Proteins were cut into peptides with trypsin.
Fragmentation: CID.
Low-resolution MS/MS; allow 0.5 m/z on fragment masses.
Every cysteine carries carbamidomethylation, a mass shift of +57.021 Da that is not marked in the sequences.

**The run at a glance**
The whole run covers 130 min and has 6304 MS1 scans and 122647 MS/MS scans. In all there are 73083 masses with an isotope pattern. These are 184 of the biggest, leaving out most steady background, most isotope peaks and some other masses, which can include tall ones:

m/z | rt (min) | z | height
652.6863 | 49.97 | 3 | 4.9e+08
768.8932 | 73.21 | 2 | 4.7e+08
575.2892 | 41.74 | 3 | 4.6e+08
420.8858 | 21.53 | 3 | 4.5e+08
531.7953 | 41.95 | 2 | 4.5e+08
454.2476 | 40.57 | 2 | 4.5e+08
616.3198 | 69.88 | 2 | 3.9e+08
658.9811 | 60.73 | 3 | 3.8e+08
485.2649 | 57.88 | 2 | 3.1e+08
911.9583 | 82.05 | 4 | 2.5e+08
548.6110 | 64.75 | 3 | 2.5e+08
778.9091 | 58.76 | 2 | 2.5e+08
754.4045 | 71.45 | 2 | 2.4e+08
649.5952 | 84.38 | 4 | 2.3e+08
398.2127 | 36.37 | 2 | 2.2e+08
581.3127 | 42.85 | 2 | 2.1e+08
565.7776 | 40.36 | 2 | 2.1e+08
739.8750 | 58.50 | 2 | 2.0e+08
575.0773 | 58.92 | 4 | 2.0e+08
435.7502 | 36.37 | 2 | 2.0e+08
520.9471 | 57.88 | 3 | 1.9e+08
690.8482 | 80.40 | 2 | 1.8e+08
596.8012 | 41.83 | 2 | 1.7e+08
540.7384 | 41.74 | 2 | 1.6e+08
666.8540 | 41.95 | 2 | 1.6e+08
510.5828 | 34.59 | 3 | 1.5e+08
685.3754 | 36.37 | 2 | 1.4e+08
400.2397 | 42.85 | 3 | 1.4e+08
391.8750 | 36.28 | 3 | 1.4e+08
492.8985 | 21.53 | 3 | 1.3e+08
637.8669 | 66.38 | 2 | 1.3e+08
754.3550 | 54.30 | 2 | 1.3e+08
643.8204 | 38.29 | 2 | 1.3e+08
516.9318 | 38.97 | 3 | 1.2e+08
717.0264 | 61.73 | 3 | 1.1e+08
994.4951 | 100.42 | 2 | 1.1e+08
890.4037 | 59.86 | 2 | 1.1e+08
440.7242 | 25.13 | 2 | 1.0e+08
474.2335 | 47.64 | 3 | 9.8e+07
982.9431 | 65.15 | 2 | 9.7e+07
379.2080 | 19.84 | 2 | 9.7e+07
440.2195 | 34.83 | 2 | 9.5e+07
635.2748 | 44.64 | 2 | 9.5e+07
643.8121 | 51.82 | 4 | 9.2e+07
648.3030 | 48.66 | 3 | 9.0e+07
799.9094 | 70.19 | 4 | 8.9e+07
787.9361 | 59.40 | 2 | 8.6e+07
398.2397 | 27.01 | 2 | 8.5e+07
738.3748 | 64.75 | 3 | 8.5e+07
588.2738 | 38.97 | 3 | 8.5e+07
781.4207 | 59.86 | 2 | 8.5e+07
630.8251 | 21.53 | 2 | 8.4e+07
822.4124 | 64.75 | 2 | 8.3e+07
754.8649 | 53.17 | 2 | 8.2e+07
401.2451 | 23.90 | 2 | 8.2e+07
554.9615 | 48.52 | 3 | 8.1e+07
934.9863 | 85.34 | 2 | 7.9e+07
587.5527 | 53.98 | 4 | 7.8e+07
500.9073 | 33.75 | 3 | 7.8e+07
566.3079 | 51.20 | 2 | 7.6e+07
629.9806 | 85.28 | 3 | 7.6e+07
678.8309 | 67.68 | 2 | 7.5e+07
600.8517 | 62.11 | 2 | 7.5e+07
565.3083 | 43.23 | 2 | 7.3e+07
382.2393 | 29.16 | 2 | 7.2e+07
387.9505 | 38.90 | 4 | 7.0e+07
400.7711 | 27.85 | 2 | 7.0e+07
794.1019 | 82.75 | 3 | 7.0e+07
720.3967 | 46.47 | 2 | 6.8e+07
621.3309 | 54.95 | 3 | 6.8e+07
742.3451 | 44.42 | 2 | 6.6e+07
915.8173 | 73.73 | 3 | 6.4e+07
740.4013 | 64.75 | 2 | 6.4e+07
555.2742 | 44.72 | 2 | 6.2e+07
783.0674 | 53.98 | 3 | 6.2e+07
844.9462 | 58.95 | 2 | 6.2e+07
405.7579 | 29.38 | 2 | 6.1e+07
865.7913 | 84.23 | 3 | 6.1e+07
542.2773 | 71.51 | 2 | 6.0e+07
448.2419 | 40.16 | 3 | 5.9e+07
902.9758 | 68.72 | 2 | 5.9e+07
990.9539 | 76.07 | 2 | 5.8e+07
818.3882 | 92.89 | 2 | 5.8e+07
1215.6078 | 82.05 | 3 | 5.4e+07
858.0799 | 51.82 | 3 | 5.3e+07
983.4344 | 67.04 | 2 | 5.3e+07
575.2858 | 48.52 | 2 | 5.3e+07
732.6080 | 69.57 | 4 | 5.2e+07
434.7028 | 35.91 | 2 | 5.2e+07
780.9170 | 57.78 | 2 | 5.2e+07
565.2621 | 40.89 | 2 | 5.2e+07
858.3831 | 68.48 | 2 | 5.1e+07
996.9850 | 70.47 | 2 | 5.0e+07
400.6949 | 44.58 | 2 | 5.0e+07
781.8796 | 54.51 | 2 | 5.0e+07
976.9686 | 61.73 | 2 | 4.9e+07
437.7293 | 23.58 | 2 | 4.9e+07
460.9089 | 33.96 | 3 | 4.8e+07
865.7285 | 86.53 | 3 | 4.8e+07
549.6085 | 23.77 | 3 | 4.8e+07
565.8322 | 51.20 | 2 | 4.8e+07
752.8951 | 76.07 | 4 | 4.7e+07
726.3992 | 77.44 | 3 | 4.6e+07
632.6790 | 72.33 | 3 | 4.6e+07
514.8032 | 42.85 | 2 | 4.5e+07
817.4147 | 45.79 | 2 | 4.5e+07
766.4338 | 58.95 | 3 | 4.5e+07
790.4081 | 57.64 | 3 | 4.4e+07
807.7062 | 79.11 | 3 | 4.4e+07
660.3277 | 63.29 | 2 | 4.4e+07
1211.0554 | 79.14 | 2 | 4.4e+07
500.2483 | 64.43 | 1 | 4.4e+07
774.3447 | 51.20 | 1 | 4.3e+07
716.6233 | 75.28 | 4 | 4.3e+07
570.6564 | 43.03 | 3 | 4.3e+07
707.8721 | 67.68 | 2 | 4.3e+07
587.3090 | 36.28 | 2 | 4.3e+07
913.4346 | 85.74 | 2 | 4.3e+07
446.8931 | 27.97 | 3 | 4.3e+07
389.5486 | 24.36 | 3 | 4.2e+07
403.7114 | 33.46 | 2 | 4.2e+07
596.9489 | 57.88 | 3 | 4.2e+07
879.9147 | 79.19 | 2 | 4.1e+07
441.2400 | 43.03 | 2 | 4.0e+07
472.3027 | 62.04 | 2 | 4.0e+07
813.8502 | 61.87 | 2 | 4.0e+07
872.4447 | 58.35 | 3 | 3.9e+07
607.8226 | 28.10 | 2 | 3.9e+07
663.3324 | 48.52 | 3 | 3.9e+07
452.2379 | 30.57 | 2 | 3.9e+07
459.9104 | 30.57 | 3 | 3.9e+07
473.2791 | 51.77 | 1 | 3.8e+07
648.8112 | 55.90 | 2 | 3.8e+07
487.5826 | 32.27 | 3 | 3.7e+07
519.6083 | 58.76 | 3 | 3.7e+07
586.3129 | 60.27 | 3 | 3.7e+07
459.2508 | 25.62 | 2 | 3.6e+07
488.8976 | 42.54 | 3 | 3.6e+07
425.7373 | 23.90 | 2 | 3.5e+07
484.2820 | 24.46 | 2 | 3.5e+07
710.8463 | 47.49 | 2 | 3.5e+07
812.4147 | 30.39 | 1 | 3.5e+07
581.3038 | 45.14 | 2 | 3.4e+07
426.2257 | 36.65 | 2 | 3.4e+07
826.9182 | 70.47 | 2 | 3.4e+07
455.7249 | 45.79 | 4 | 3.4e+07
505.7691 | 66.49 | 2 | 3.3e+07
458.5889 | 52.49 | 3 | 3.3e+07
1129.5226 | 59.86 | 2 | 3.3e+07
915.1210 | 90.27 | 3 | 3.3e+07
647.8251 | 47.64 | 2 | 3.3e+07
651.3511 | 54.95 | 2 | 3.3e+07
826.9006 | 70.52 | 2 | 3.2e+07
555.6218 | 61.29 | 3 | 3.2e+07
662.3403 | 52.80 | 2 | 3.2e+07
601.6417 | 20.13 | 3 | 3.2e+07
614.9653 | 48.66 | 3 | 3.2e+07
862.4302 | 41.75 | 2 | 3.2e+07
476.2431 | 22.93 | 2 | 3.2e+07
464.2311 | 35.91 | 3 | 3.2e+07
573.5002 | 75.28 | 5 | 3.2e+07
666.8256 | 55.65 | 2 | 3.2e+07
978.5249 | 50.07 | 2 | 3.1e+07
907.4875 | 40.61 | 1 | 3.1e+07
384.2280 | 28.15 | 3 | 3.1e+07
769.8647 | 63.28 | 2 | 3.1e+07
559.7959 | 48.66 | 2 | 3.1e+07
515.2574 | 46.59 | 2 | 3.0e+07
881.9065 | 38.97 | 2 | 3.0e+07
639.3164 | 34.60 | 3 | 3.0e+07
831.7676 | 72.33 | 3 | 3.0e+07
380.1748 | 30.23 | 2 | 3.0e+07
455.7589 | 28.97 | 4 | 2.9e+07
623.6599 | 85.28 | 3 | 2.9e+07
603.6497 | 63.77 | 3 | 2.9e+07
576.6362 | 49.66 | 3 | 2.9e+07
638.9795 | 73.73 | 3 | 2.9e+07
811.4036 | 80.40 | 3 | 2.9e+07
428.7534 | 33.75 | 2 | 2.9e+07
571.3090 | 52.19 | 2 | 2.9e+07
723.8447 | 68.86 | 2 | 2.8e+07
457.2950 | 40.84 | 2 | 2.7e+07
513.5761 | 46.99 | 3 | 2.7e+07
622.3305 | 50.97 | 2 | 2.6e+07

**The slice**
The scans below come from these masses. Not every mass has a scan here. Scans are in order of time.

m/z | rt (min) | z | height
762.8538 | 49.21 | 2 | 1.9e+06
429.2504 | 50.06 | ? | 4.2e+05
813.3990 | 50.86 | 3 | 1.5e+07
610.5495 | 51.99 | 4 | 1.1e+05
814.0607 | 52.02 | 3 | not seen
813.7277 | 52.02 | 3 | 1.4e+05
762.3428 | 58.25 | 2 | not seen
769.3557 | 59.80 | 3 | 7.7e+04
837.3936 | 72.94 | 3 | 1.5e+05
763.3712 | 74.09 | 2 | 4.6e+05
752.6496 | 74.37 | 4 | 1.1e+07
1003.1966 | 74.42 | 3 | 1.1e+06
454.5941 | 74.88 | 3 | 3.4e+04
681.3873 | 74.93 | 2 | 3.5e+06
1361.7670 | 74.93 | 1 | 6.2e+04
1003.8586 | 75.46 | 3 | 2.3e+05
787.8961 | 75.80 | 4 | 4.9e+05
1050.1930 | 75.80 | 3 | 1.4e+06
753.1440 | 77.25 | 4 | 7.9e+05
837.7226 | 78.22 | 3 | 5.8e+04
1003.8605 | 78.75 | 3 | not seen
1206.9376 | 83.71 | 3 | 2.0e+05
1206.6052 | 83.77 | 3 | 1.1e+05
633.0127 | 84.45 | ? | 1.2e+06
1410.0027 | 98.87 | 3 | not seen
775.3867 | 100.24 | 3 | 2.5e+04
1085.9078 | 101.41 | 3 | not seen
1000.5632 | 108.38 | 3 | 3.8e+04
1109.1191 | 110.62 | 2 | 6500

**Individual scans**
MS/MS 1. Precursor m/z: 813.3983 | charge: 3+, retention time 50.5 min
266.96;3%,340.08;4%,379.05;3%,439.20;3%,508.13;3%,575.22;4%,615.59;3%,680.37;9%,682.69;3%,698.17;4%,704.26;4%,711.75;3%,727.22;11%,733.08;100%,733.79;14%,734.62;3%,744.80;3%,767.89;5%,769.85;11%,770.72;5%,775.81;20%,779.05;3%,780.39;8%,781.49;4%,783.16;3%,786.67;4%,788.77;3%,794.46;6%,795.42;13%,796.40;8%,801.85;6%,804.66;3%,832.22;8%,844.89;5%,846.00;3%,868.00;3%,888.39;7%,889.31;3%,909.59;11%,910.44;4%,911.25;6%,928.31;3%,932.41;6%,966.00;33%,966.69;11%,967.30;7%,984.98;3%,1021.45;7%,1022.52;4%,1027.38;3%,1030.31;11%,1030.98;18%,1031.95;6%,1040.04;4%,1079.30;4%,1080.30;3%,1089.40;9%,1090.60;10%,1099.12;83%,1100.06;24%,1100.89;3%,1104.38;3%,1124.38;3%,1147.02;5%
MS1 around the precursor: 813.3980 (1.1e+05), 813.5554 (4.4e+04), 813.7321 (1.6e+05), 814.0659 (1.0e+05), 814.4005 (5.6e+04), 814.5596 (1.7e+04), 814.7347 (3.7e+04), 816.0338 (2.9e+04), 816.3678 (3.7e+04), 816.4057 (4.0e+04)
Peak annotations:
m/z 575.22: y5
m/z 704.26: y6 +E
m/z 888.39: y8 +IA
m/z 680.37: y12^2+
m/z 780.39: y14^2+ +AE
m/z 844.89: y15^2+ +E
m/z 909.59: y16^2+ +E
m/z 966.00: y17^2+ +L
m/z 1030.31: y18^2+ +E
m/z 1099.12: y19^2+ +H
m/z 733.08: y19^3+
m/z 508.13: b4
m/z 832.22: b14^2+
m/z 868.00: b15^2+ +A
m/z 1040.04: b18^2+ +ESQ
m/z 1089.40: b19^2+ +V
m/z 769.85: y20-H2O^3+
m/z 775.81: b13^2+ or y20^3+
m/z 889.31: y8 iso1
Best candidate: IQHELEEAEERADIAESQVNK
Estimated confidence: tentative
Alternative assignments: LQHELEEAEERADIAESQVNK (tentative)
The I/L forms fit the peaks equally well.

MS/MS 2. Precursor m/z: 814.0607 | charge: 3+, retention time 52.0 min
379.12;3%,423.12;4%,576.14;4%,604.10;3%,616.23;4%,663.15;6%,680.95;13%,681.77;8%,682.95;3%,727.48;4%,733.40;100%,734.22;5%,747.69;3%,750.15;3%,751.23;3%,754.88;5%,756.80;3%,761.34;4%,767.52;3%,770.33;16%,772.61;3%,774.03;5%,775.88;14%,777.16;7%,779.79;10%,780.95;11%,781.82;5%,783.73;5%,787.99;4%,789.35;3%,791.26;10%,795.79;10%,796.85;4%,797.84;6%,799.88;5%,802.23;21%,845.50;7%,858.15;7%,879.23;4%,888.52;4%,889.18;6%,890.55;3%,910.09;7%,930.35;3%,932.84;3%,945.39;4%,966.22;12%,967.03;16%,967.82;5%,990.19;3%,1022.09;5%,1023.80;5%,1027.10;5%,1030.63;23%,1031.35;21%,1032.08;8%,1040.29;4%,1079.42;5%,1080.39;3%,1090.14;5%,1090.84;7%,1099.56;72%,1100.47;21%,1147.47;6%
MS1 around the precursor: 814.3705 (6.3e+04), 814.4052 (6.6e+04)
Peak annotations:
m/z 680.95: y12^2+
m/z 780.95: y14^2+ +AE
m/z 845.50: y15^2+ +E
m/z 910.09: y16^2+ +E
m/z 966.22: y17^2+ +L
m/z 1099.56: y19^2+ +HE
m/z 379.12: b3 +IQH
m/z 1079.42: b9
m/z 775.88: b13^2+
m/z 733.40: y19^3+ or b6-NH3
m/z 1031.35: y18^2+ or b18-H2O^2+
m/z 1080.39: b9 iso1
Best candidate: IQHELEEAEERADIAESQ[Deamidated]VNK selected as M+1
Estimated confidence: tentative
Alternative assignments: IQHELEEAEERADIAESQVN[Deamidated]K selected as M+1 (tentative)

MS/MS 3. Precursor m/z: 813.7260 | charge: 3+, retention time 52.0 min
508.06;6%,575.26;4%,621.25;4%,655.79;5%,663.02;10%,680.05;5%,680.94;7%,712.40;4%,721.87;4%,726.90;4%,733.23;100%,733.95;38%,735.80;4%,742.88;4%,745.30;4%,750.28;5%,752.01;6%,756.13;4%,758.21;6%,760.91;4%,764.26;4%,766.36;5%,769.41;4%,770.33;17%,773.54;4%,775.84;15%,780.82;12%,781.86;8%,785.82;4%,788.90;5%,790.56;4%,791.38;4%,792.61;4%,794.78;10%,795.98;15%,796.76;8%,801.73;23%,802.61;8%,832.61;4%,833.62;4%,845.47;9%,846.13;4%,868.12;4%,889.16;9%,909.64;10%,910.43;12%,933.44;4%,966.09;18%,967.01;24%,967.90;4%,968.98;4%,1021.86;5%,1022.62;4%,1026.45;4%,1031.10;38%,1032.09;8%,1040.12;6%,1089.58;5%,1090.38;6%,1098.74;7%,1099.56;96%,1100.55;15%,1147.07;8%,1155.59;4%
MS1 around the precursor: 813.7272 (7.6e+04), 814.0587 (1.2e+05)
Peak annotations:
m/z 680.94: y12^2+
m/z 780.82: y14^2+ +AE
m/z 845.47: y15^2+ +E
m/z 1031.10: y18^2+ +ELE
m/z 1099.56: y19^2+ +H
m/z 621.25: b5
m/z 750.28: b6 +E
m/z 775.84: b13^2+
m/z 733.23: b6-NH3 or y19^3+
Best candidate: IQHELEEAEERADIAESQVN[Deamidated]K
Estimated confidence: tentative
Alternative assignments: LQHELEEAEERADIAESQVN[Deamidated]K (tentative); IQHELEEAEERADIAESQ[Deamidated]VNK (doubtful)

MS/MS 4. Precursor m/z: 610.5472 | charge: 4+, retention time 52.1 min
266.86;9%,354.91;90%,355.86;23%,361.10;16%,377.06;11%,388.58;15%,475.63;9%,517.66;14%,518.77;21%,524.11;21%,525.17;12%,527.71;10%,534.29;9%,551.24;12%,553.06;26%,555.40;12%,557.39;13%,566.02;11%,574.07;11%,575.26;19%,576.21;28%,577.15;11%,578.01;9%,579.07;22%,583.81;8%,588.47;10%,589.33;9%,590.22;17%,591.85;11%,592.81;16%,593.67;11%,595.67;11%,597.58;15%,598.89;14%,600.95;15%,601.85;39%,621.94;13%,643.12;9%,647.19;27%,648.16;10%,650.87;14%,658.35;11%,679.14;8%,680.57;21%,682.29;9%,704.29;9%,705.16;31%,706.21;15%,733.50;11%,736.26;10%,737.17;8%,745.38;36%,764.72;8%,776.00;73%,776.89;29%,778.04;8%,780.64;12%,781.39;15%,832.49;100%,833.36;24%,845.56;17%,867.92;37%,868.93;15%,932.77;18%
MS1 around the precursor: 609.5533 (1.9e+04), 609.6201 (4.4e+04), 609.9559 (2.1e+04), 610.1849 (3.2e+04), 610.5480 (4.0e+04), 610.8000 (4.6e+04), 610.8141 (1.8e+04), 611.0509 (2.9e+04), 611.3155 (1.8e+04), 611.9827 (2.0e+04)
Peak annotations:
m/z 361.10: y3 +VN[Deamidated]K
m/z 576.21: y5 +SQ
m/z 705.16: y6 +E
m/z 745.38: y13^2+
m/z 845.56: y15^2+ +EA
m/z 475.63: b8^2+
m/z 832.49: b14^2+
m/z 867.92: b15^2+ +A
m/z 776.00: b13^2+ or y20^3+
m/z 577.15: y5 iso1
m/z 706.21: y6 iso1
Best candidate: IQHELEEAEERADIAESQVN[Deamidated]K
Estimated confidence: tentative
Alternative assignments: LQHELEEAEERADIAESQVN[Deamidated]K (tentative); IQHELEEAEERADIAESQ[Deamidated]VNK (doubtful)

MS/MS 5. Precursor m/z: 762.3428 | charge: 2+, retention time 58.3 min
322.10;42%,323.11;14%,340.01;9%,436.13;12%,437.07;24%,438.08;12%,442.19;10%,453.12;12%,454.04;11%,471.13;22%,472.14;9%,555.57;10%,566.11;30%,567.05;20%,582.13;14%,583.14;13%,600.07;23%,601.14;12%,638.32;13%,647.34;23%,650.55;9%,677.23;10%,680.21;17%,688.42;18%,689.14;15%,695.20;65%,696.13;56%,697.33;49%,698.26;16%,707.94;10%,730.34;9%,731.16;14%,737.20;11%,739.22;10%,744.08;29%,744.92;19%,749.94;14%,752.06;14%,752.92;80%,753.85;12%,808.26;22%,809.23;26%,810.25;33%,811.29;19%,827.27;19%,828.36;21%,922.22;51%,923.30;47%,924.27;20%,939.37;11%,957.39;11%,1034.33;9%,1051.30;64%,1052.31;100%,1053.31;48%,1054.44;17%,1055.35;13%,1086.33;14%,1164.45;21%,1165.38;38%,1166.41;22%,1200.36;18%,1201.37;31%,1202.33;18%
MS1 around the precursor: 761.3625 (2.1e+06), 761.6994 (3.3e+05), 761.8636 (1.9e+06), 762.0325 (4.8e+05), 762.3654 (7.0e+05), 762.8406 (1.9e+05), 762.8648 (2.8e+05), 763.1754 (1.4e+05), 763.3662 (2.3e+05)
Peak annotations:
m/z 322.10: y2 +FR
m/z 437.07: y3 +D
m/z 566.11: y4 +E
m/z 695.20: y5 +E
m/z 808.26: y6 +I
m/z 923.30: y7 +N[Deamidated]
m/z 1052.31: y8 +E
m/z 1165.38: y9 +I
m/z 647.34: y10^2+ +Q
m/z 471.13: b5
m/z 828.36: b8 +EN[Deamidated]I
m/z 957.39: b9 +E
m/z 1086.33: b10 +E
m/z 1201.37: b11 +D
m/z 1034.33: y8-H2O
m/z 340.01: b4-H2O
m/z 453.12: b5-H2O
m/z 582.13: b6-H2O
m/z 810.25: b8-H2O
m/z 939.37: b9-H2O
m/z 752.92: precursor-H2O^2+
m/z 472.14: b5 iso1
m/z 924.27: y7 iso1
m/z 1053.31: y8 iso1
m/z 1166.41: y9 iso1
m/z 1202.33: b11 iso1
Best candidate: AGTQIEN[Deamidated]IEEDFR selected as M+1
Estimated confidence: fairly confident

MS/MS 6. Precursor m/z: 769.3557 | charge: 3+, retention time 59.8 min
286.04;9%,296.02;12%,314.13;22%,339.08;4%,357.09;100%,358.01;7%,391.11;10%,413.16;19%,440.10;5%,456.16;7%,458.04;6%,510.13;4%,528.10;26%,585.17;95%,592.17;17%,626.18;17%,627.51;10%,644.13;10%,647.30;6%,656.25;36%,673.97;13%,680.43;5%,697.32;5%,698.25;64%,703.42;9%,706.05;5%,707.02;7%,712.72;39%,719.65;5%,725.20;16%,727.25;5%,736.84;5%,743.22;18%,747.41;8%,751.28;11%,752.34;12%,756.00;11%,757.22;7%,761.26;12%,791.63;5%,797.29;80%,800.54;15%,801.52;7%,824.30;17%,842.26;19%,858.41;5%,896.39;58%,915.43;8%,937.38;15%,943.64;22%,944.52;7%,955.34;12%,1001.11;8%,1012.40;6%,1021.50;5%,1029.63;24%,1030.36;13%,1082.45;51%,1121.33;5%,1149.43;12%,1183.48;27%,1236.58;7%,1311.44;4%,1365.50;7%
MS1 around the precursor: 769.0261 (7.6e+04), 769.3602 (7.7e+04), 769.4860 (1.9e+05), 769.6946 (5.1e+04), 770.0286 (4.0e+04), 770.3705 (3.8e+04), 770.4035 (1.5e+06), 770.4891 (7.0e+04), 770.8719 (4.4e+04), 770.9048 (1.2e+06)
Peak annotations: nothing assigned
Best candidate: unidentified

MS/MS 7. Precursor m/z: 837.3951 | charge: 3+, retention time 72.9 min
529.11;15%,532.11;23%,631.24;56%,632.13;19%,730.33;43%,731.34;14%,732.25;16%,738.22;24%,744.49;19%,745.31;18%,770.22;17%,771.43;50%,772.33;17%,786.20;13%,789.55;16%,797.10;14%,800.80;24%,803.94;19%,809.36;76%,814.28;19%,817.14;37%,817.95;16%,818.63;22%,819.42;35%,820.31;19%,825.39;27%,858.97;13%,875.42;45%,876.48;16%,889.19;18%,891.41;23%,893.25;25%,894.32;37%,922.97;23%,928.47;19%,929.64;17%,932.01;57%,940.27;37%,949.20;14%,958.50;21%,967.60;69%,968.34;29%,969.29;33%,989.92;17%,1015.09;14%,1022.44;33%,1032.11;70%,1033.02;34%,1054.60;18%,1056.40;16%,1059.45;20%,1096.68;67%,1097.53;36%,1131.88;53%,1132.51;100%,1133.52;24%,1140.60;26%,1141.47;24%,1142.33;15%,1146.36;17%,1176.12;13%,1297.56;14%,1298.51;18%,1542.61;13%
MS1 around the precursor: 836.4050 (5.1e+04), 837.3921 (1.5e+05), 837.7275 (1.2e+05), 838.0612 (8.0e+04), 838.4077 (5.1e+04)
Peak annotations:
m/z 532.11: y4
m/z 631.24: y5 +V
m/z 730.33: y6 +V
m/z 893.25: y7 +Y
m/z 1022.44: y8 +E
m/z 1297.56: y10 +FQ
m/z 771.43: y12^2+ +PF
m/z 875.42: y14^2+ +AH
m/z 932.01: y15^2+ +L
m/z 967.60: y16^2+ +A
m/z 1032.11: y17^2+ +E
m/z 1096.68: y18^2+ +E
m/z 1131.88: y19^2+ +A
m/z 969.29: b9
m/z 809.36: b14^2+
m/z 940.27: b16^2+ +YV
m/z 989.92: b17^2+ +V
m/z 1054.60: b18^2+ +E
m/z 922.97: y15-H2O^2+
m/z 814.28: b8-H2O
m/z 632.13: y5 iso1
m/z 731.34: y6 iso1
Best candidate: CSAEEALAHPFFQEYVVEEVR
Estimated confidence: confident

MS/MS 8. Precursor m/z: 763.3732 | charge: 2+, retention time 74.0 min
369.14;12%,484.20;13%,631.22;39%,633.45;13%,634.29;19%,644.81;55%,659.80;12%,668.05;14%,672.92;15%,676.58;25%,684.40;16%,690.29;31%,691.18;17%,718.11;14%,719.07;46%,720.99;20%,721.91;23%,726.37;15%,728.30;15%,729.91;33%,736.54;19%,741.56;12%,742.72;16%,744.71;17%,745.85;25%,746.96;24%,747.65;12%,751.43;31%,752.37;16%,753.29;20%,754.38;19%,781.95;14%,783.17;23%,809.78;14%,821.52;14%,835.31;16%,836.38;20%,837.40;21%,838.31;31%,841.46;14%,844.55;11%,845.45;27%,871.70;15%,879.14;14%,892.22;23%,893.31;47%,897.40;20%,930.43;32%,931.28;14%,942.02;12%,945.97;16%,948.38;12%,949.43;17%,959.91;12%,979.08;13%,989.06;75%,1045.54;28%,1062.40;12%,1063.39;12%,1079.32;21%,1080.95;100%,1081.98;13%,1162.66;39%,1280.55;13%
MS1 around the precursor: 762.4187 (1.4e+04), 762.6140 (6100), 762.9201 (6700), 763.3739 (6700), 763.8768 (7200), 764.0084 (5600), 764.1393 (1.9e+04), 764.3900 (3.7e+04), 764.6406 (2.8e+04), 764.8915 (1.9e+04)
Peak annotations: nothing assigned
Best candidate: not identified

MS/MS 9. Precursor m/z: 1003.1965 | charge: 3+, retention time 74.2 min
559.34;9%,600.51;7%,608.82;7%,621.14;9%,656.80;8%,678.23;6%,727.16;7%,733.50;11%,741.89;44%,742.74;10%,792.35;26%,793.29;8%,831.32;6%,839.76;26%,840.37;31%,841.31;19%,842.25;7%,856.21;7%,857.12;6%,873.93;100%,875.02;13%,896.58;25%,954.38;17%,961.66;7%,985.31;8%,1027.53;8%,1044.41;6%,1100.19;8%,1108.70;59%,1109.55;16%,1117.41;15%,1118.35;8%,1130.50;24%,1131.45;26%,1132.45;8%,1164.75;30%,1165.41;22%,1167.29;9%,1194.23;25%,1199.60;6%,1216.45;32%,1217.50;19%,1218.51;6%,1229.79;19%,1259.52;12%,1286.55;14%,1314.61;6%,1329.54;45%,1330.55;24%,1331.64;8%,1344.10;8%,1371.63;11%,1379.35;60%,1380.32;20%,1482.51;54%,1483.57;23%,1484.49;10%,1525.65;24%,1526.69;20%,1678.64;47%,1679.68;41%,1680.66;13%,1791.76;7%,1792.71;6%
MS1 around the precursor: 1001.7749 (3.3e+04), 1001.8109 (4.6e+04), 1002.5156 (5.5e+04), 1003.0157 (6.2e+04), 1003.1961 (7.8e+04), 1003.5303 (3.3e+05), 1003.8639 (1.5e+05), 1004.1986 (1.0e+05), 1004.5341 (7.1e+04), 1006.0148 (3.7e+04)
Peak annotations:
m/z 727.16: y8
m/z 954.38: y10 +IN
m/z 1167.29: y12 +NV
m/z 1314.61: y13 +F
m/z 1482.51: y15 +PA
m/z 741.89: y15^2+
m/z 1678.64: y17 +PV
m/z 840.37: y17^2+
m/z 1791.76: y18 +L
m/z 896.58: y18^2+
m/z 1108.70: y22^2+
m/z 1165.41: y23^2+ +N
m/z 1194.23: y24^2+ +G
m/z 1229.79: y25^2+ +A
m/z 1286.55: y26^2+ +L
m/z 1344.10: y27^2+ +D
m/z 1379.35: y28^2+ +A
m/z 621.14: b6
m/z 678.23: b7 +G
m/z 792.35: b8 +N
m/z 1117.41: b11 +PDL
m/z 559.34: b11^2+
m/z 1216.45: b12 +V
m/z 608.82: b12^2+
m/z 1329.54: b13 +L
m/z 1525.65: b15 +PV
m/z 1027.53: b20^2+
m/z 873.93: b26^3+
m/z 1199.60: b12-NH3
m/z 793.29: b8 iso1
m/z 1118.35: b11 iso1
m/z 1217.50: b12 iso1
m/z 1330.55: b13 iso1
m/z 1483.57: y15 iso1
m/z 1526.69: b15 iso1
m/z 1679.68: y17 iso1
m/z 1792.71: y18 iso1
Best candidate: HIADLAGNPDLVLPVPAFNVINGGSHAGNK
Estimated confidence: confident

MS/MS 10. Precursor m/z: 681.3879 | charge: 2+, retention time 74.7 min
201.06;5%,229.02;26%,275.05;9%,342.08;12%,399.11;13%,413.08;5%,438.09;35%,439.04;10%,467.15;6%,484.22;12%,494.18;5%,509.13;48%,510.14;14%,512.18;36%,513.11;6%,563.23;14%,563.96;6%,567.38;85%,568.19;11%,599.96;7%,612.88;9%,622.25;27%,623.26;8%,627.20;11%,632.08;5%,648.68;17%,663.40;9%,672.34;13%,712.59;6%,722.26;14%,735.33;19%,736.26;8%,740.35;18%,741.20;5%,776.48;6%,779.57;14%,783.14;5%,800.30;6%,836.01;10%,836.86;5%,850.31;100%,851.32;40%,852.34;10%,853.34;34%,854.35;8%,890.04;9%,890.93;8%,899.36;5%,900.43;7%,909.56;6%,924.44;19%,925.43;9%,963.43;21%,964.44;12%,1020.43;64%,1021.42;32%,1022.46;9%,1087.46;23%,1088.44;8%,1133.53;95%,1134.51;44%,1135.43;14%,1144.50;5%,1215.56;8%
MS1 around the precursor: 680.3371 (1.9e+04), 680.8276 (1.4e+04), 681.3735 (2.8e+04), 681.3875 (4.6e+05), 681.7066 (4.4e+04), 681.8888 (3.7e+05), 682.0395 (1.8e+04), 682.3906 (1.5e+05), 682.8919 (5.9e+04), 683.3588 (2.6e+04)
Peak annotations:
m/z 275.05: y3 +GAK
m/z 438.09: y4 +Y
m/z 509.13: y5 +A
m/z 622.25: y6 +L
m/z 735.33: y7 +L
m/z 850.31: y8 +D
m/z 963.43: y9 +I
m/z 1020.43: y10 +G
m/z 1133.53: y11 +L
m/z 567.38: y11^2+
m/z 229.02: b2 +VE
m/z 342.08: b3 +L
m/z 399.11: b4 +G
m/z 512.18: b5 +I
m/z 627.20: b6 +D
m/z 740.35: b7 +L
m/z 853.34: b8 +L
m/z 924.44: b9 +A
m/z 1087.46: b10 +Y
m/z 1144.50: b11 +G
m/z 1215.56: b12 +A
m/z 494.18: b5-H2O
m/z 722.26: b7-H2O
m/z 484.22: a5
m/z 672.34: precursor-H2O^2+
m/z 439.04: y4 iso1
m/z 510.14: y5 iso1
m/z 513.11: b5 iso1
m/z 623.26: y6 iso1
m/z 736.26: y7 iso1
m/z 741.20: b7 iso1
m/z 851.32: y8 iso1
m/z 854.35: b8 iso1
m/z 925.43: b9 iso1
m/z 964.44: y9 iso1
m/z 1021.42: y10 iso1
m/z 1088.44: b10 iso1
m/z 1134.51: y11 iso1
Best candidate: VELGIDLLAYGAK
Estimated confidence: confident

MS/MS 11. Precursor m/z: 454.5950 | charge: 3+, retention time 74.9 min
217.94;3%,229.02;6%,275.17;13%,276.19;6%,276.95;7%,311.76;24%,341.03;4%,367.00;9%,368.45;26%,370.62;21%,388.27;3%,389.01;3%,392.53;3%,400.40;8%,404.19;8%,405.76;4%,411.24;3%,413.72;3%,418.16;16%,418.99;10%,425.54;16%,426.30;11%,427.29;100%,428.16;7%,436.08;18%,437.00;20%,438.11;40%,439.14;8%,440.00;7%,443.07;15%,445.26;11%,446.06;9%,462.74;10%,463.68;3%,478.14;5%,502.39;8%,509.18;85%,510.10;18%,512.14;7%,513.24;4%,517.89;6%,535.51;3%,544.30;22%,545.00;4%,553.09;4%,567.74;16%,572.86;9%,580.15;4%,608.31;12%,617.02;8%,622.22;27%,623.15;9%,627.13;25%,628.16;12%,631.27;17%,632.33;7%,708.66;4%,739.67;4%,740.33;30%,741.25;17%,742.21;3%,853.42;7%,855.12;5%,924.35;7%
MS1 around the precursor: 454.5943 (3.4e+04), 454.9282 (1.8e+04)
The same neutral mass as scan 10, in a different charge state and at about the same time. Shared peaks include scan 10's b7, b8, b9, y3, y4, y5, y6 and y11^2+.
Peak annotations:
m/z 275.17: y3 +GAK
m/z 438.11: y4 +Y
m/z 509.18: y5 +A
m/z 622.22: y6 +L
m/z 311.76: y6^2+
m/z 368.45: y7^2+ +L
m/z 425.54: y8^2+ +D
m/z 567.74: y11^2+ +LGI
m/z 229.02: b2 +VE
m/z 512.14: b5 +LGI
m/z 627.13: b6 +D
m/z 740.33: b7 +L
m/z 370.62: b7^2+
m/z 853.42: b8 +L
m/z 427.29: b8^2+
m/z 924.35: b9 +A
m/z 462.74: b9^2+
m/z 544.30: b10^2+ +Y
m/z 572.86: b11^2+ +G
m/z 608.31: b12^2+ +A
m/z 418.16: b8-H2O^2+
m/z 439.14: y4 iso1
m/z 510.10: y5 iso1
m/z 623.15: y6 iso1
m/z 628.16: b6 iso1
m/z 741.25: b7 iso1
Best candidate: VELGIDLLAYGAK
Estimated confidence: confident

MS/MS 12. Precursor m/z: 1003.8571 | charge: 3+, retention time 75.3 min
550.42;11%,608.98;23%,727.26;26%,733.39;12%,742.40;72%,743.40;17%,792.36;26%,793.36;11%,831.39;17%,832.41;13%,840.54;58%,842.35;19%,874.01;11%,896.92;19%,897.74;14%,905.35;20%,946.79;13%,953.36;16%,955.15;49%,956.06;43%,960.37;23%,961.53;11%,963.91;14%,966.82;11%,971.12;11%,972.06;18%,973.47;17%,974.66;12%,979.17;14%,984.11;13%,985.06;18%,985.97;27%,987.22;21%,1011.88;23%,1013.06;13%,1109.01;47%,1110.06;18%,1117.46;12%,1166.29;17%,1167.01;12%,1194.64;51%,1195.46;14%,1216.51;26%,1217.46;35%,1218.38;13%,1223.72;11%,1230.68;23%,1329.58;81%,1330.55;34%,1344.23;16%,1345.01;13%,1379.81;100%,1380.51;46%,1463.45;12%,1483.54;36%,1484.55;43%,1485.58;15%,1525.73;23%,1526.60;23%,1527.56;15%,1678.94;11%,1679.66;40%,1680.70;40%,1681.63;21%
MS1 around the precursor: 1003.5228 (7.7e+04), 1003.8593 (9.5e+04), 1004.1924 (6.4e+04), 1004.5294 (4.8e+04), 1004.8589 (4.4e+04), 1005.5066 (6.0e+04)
Peak annotations:
m/z 727.26: y8
m/z 842.35: y9 +N[Deamidated]
m/z 955.15: y10 +I
m/z 1483.54: y15
m/z 742.40: y15^2+
m/z 1679.66: y17 +PV
m/z 840.54: y17^2+
m/z 896.92: y18^2+ +L
m/z 946.79: y19^2+ +V
m/z 1109.01: y22^2+ +PDL
m/z 1166.29: y23^2+ +N
m/z 1194.64: y24^2+ +G
m/z 1344.23: y27^2+ +DLA
m/z 1379.81: y28^2+ +A
m/z 792.36: b8
m/z 1117.46: b11 +PDL
m/z 1216.51: b12 +V
m/z 608.98: b12^2+
m/z 1329.58: b13 +L
m/z 1525.73: b15 +PV
m/z 793.36: b8 iso1
m/z 1330.55: b13 iso1
m/z 1526.60: b15 iso1
m/z 1680.70: y17 iso1
Best candidate: HIADLAGNPDLVLPVPAFNVIN[Deamidated]GGSHAGNK selected as M+1
Estimated confidence: fairly confident

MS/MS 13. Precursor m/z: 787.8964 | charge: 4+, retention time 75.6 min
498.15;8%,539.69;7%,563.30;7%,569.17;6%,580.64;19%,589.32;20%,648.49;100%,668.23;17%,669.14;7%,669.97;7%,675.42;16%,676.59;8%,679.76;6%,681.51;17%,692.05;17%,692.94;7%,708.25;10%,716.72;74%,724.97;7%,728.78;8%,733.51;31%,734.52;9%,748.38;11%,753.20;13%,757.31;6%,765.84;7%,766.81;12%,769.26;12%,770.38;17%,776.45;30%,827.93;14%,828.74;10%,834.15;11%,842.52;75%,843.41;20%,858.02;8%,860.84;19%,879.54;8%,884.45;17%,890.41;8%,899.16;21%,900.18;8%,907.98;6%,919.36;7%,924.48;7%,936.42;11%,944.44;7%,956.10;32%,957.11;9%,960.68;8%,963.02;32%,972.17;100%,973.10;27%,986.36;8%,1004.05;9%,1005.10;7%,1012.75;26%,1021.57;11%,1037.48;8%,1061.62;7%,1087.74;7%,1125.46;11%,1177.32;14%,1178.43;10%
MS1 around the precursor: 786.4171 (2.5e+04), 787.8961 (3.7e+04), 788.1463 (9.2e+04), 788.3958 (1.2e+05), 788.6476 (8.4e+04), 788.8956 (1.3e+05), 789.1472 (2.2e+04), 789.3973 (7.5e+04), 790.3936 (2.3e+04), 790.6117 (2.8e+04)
Peak annotations:
m/z 589.32: y5
m/z 692.05: y13^2+
m/z 842.52: y16^2+ +DGE
m/z 899.16: y17^2+ +I
m/z 956.10: y18^2+ +N
m/z 1012.75: y19^2+ +L
m/z 827.93: y23^3+
m/z 498.15: b6
m/z 569.17: b7 +A
m/z 668.23: b8 +V
m/z 1125.46: b12
m/z 733.51: b15^2+ +LNI
m/z 669.14: b8 iso1
Best candidate: AAQAGVAVGDWVLNIDGENAGSLTHIEAQNK
Estimated confidence: fairly confident

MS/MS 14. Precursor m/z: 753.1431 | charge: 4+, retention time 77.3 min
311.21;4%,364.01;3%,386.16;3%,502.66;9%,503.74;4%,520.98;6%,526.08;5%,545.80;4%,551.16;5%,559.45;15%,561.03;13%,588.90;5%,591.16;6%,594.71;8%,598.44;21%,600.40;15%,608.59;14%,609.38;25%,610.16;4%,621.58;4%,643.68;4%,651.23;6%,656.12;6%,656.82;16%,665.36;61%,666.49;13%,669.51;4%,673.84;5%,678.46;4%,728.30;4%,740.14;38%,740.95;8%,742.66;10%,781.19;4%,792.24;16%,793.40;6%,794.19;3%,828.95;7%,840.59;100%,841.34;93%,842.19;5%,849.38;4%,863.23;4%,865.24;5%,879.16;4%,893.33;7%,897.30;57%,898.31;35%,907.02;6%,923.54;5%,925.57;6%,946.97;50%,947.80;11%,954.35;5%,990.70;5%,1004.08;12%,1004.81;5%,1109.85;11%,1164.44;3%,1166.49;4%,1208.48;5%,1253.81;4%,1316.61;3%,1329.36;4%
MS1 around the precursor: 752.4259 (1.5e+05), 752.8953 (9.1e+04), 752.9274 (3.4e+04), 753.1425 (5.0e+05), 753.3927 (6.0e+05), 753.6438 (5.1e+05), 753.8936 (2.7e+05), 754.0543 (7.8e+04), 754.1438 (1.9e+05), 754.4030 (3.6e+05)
Peak annotations:
m/z 1316.61: y13
m/z 742.66: y15^2+ +PA
m/z 840.59: y17^2+ +PV
m/z 561.03: y17^3+
m/z 897.30: y18^2+ +L
m/z 946.97: y19^2+ +V
m/z 1109.85: y22^2+ +PDL
m/z 740.14: y22^3+
m/z 311.21: b6^2+
m/z 678.46: b7 +G
m/z 502.66: b10^2+ +NPD
m/z 559.45: b11^2+ +L
m/z 665.36: b13^2+ +VL
m/z 792.24: b8 or y16^2+
Best candidate: HIADLAGNPDLVLPVPAFN[Deamidated]VIN[Deamidated]GGSHAGNK
Estimated confidence: tentative
Alternative assignments: HIADLAGNPDLVLPVPAFNVIN[Deamidated]GGSHAGN[Deamidated]K (doubtful); HIADLAGNPDLVLPVPAFN[Deamidated]VINGGSHAGN[Deamidated]K (doubtful)
Positional isomers that this scan does not fully resolve.

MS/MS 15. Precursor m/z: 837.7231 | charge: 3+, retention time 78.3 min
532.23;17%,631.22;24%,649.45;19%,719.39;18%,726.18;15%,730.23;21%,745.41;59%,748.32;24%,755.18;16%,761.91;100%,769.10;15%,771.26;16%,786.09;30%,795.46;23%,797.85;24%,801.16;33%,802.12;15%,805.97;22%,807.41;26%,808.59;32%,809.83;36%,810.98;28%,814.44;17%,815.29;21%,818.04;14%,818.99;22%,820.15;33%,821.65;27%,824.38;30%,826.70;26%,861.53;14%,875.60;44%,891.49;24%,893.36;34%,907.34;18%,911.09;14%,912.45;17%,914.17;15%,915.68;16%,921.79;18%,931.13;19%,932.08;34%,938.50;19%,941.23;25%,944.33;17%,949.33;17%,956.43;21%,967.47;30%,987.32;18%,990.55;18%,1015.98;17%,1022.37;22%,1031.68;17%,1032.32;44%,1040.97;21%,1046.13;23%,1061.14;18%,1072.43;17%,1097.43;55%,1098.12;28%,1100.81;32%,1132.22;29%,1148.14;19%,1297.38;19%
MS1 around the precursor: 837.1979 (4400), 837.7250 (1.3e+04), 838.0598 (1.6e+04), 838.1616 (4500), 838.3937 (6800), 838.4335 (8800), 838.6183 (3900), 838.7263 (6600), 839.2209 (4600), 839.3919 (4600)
Peak annotations: nothing assigned
Best candidate: unassigned

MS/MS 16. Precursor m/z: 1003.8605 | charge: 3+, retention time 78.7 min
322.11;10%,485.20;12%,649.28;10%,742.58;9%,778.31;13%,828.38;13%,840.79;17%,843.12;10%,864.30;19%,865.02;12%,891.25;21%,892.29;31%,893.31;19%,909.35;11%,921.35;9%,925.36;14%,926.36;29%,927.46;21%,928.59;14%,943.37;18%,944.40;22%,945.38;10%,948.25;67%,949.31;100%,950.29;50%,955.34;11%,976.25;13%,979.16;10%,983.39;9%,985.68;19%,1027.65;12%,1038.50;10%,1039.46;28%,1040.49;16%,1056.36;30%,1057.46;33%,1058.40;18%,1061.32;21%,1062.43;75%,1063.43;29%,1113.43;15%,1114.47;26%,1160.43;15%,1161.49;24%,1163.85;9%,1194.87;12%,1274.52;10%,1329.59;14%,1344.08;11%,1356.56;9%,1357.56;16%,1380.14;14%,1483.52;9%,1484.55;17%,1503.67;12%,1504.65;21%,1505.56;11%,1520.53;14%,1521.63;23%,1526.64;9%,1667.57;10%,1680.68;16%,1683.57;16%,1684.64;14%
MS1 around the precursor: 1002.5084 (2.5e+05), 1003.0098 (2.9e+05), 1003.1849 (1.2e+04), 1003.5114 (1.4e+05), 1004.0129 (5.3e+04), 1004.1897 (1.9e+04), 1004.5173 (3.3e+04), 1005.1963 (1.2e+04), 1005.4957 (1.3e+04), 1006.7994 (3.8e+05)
Peak annotations: nothing assigned
Best candidate: no peptide assigned

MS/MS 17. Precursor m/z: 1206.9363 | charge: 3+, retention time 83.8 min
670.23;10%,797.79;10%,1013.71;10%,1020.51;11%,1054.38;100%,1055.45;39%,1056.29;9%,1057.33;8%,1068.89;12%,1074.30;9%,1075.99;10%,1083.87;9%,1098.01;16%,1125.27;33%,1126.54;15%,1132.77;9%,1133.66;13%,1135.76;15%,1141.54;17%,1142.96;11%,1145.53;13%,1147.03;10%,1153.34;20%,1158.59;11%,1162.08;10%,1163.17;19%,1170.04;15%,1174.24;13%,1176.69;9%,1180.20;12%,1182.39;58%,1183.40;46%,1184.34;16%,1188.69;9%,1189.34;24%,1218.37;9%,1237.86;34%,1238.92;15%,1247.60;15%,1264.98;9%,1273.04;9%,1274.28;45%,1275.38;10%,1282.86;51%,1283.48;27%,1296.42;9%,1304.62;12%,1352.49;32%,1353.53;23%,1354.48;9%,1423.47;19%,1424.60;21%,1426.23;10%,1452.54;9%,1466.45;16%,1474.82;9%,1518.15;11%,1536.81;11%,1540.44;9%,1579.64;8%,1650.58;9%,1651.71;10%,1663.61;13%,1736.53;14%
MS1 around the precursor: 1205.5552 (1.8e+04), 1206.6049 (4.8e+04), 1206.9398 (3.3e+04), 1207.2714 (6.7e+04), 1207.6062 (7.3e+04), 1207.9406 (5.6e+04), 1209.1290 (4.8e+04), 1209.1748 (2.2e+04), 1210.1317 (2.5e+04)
Peak annotations:
m/z 670.23: y5
m/z 1054.38: y9
m/z 1125.27: y10 +A
m/z 1182.39: y11 +G
m/z 1352.49: y13 +GL
m/z 1423.47: y14 +A
m/z 1650.58: y16 +NI
m/z 1083.87: y21^2+
m/z 1304.62: b11
m/z 1579.64: b13 +FQ
m/z 1098.01: b19^2+
m/z 1133.66: b20^2+ +A
m/z 1162.08: b21^2+ +G
m/z 1218.37: b22^2+ +L
m/z 1282.86: b24^2+ +GA
m/z 1474.82: b28^2+
m/z 1518.15: b29^2+ +S
m/z 1736.53: b32^2+ +ECF
m/z 1055.45: y9 iso1
m/z 1183.40: y11 iso1
m/z 1353.53: y13 iso1
Best candidate: ISNLKENTLYQFQVSAMNIAGLGAPSTVSECFK selected as M+1
Estimated confidence: leaning

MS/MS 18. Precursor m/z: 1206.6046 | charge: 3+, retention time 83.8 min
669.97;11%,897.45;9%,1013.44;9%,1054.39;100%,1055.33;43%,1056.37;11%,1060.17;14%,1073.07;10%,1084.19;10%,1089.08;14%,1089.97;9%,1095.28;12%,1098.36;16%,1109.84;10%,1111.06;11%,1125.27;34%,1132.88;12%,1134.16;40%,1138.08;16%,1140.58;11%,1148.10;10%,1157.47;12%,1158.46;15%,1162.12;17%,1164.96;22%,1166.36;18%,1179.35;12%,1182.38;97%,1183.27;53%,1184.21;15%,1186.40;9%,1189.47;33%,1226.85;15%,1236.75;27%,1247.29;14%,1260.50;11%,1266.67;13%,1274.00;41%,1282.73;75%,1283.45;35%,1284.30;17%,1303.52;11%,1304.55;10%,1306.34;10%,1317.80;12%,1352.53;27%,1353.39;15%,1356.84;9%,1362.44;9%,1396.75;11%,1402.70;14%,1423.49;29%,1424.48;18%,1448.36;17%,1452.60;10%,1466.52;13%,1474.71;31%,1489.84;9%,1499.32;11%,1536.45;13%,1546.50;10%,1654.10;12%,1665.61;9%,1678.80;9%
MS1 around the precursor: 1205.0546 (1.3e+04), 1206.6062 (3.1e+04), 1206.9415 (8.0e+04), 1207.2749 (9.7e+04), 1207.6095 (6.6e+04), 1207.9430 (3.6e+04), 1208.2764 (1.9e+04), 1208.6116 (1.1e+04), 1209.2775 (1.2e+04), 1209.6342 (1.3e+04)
Peak annotations:
m/z 1054.39: y9
m/z 1125.27: y10 +A
m/z 1182.38: y11 +G
m/z 1352.53: y13 +GL
m/z 1423.49: y14 +A
m/z 1084.19: y21^2+
m/z 1157.47: y22^2+ +F
m/z 1303.52: y24^2+ +YQ
m/z 1013.44: b9
m/z 1678.80: b14
m/z 1162.12: b21^2+
m/z 1247.29: b23^2+ +LG
m/z 1282.73: b24^2+ +A
m/z 1474.71: b28^2+
m/z 1158.46: b10-H2O
m/z 1089.08: b19-H2O^2+
m/z 1274.00: b24-H2O^2+ or b24-NH3^2+
m/z 1055.33: y9 iso1
m/z 1183.27: y11 iso1
m/z 1353.39: y13 iso1
m/z 1424.48: y14 iso1
Best candidate: ISNLKENTLYQFQVSAMNIAGLGAPSTVSECFK
Estimated confidence: fairly confident

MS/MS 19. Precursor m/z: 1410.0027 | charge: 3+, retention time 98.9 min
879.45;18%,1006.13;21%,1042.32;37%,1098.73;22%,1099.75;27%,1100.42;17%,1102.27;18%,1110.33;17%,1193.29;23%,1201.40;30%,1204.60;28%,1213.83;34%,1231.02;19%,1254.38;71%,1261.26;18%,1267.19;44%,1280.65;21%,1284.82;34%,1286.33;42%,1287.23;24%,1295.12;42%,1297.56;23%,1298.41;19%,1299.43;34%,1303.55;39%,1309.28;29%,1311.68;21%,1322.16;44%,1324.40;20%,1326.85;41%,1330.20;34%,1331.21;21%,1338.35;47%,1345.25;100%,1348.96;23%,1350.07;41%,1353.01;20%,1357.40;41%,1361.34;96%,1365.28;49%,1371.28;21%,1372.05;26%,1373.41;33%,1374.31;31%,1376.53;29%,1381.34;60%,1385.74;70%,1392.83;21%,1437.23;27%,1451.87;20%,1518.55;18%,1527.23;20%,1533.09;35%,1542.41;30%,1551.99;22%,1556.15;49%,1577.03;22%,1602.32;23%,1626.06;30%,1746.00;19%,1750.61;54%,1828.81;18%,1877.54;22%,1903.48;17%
Peak annotations:
m/z 1254.38: y11
m/z 1213.83: y22^2+
m/z 1353.01: y24^2+ +MF
m/z 1551.99: y28^2+
Best candidate: NPVYEDFNFTEAPMFTQPLVNTYAIAGYNATLNCSVR
Estimated confidence: tentative

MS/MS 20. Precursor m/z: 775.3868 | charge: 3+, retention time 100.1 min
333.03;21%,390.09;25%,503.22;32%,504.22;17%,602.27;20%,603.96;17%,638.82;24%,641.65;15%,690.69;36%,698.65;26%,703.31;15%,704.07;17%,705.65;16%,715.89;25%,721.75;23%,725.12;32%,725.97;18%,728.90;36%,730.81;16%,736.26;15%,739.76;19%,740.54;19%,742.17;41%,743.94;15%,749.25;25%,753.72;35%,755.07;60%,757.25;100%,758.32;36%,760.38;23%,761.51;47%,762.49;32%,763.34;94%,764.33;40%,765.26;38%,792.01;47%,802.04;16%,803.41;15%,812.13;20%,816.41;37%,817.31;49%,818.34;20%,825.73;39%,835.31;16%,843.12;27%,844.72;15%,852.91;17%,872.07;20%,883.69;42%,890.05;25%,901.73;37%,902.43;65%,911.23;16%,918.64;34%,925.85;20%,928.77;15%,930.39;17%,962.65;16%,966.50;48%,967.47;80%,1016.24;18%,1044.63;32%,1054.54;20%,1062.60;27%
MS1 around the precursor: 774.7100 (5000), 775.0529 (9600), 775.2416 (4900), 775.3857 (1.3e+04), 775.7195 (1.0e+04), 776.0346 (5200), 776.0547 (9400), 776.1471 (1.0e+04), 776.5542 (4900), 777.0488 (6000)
Peak annotations:
m/z 333.03: y3 +SAR
m/z 390.09: y4 +G
m/z 503.22: y5 +I
m/z 602.27: y6 +V
m/z 703.31: y7 +T
m/z 760.38: y8 +G
m/z 817.31: y9 +G
m/z 930.39: y10 +L
m/z 918.64: y18^2+
m/z 803.41: b7
m/z 753.72: b13^2+
m/z 911.23: b17^2+
m/z 967.47: b18^2+ +I
m/z 818.34: y9 iso1
Best candidate: EATWESVSMMLQLGGTVIGSAR selected as M+1
Estimated confidence: fairly confident

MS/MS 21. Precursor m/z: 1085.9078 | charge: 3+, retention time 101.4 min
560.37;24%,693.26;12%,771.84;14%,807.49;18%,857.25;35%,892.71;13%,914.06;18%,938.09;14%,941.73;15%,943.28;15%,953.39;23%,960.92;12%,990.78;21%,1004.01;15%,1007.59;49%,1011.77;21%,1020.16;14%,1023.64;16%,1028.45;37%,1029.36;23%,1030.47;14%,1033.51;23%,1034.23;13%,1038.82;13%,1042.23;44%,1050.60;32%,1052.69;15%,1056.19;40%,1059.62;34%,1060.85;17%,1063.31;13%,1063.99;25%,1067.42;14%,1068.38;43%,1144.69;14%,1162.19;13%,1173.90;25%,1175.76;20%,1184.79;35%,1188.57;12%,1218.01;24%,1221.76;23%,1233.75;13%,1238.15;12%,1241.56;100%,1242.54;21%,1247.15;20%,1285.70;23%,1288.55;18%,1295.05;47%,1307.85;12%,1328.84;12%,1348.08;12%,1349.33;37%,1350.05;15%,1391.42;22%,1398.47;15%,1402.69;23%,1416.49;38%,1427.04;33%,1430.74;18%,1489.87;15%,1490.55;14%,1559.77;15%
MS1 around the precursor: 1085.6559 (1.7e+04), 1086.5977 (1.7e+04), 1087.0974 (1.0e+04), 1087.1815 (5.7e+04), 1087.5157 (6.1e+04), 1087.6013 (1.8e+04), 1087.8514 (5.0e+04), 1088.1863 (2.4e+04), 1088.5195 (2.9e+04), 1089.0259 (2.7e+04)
Peak annotations:
m/z 560.37: y5
m/z 1144.69: y11
m/z 1241.56: y12 +P
m/z 771.84: y15^2+ +IGM
m/z 892.71: y18^2+ +LGA
m/z 1052.69: y30^3+
m/z 857.25: b16^2+
m/z 1007.59: b19^2+ +IGM
m/z 1056.19: b20^2+ +P
m/z 1348.08: b26^2+
m/z 1490.55: b29^2+ +GVQ
m/z 807.49: y16^2+ or b8-NH3
m/z 1242.54: y12 iso1
Best candidate: VDPQLVDGHLSYFLGAIGMPGLTSLIGVQEK selected as M+1
Estimated confidence: doubtful

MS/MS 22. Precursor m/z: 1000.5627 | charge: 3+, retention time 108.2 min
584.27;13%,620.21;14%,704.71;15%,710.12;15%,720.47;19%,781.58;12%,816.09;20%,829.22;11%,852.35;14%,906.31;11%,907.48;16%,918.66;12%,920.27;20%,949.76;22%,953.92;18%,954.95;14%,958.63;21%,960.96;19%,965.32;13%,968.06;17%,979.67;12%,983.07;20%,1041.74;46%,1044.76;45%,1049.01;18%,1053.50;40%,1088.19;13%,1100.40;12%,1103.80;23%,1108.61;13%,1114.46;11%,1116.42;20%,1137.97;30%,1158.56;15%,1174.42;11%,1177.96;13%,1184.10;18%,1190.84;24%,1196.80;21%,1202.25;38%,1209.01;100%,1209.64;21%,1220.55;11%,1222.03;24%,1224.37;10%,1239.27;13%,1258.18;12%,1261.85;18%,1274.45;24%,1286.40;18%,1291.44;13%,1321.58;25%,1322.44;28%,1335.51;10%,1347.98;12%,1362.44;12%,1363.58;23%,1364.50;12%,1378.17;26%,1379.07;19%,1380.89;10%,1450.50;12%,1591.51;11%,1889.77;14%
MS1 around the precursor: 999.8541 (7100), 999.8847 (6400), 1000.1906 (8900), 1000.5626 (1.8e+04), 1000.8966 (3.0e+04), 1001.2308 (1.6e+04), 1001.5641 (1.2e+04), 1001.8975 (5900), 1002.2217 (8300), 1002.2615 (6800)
Peak annotations: nothing assigned
Best candidate: unassigned

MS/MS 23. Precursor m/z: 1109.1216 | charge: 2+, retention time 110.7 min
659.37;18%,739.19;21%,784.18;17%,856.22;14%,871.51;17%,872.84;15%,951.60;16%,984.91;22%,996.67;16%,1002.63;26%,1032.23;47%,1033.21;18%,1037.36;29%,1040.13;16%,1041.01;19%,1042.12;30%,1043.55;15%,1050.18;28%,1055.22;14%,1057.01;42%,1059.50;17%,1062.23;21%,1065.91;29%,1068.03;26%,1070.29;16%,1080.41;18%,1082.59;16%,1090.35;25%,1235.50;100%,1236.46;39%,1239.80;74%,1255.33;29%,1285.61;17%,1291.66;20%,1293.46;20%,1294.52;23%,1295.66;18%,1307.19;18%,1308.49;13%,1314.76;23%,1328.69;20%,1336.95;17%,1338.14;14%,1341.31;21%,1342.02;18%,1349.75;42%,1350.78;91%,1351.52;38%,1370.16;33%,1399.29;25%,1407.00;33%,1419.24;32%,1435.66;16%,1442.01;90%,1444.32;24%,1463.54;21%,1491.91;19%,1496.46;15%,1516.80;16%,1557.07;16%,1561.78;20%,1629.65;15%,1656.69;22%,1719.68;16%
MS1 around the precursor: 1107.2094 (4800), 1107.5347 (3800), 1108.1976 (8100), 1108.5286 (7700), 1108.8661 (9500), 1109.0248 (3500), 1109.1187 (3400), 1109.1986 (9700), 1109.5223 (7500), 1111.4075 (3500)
Peak annotations: nothing assigned
Best candidate: not identified

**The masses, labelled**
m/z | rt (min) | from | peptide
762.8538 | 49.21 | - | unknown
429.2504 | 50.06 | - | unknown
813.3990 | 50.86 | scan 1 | IQHELEEAEERADIAESQVNK (I or L uncertain)
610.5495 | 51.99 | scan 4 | IQHELEEAEERADIAESQVN[Deamidated]K (site uncertain)
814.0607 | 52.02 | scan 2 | IQHELEEAEERADIAESQ[Deamidated]VNK selected as M+1 (uncertain)
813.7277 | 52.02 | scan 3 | IQHELEEAEERADIAESQVN[Deamidated]K (site uncertain)
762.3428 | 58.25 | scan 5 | AGTQIEN[Deamidated]IEEDFR selected as M+1
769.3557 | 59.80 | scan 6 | unknown
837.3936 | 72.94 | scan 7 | CSAEEALAHPFFQEYVVEEVR
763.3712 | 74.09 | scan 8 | unknown
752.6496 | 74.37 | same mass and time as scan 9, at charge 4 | HIADLAGNPDLVLPVPAFNVINGGSHAGNK
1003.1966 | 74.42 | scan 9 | HIADLAGNPDLVLPVPAFNVINGGSHAGNK
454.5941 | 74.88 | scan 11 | VELGIDLLAYGAK
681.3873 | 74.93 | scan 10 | VELGIDLLAYGAK
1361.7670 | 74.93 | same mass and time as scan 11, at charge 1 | VELGIDLLAYGAK
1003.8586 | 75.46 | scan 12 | HIADLAGNPDLVLPVPAFNVIN[Deamidated]GGSHAGNK selected as M+1
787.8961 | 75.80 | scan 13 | AAQAGVAVGDWVLNIDGENAGSLTHIEAQNK
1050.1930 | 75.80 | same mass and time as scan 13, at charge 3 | AAQAGVAVGDWVLNIDGENAGSLTHIEAQNK
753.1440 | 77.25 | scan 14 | HIADLAGNPDLVLPVPAFN[Deamidated]VIN[Deamidated]GGSHAGNK (site uncertain)
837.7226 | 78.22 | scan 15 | unknown
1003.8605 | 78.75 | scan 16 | unknown
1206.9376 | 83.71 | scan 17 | ISNLKENTLYQFQVSAMNIAGLGAPSTVSECFK selected as M+1 (uncertain)
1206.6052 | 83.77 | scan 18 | ISNLKENTLYQFQVSAMNIAGLGAPSTVSECFK
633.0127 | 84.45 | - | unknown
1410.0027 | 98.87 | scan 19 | NPVYEDFNFTEAPMFTQPLVNTYAIAGYNATLNCSVR (uncertain)
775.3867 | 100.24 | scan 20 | EATWESVSMMLQLGGTVIGSAR selected as M+1
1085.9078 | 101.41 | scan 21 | VDPQLVDGHLSYFLGAIGMPGLTSLIGVQEK selected as M+1 (only a guess)
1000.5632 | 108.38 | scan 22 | unknown
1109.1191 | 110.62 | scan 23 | unknown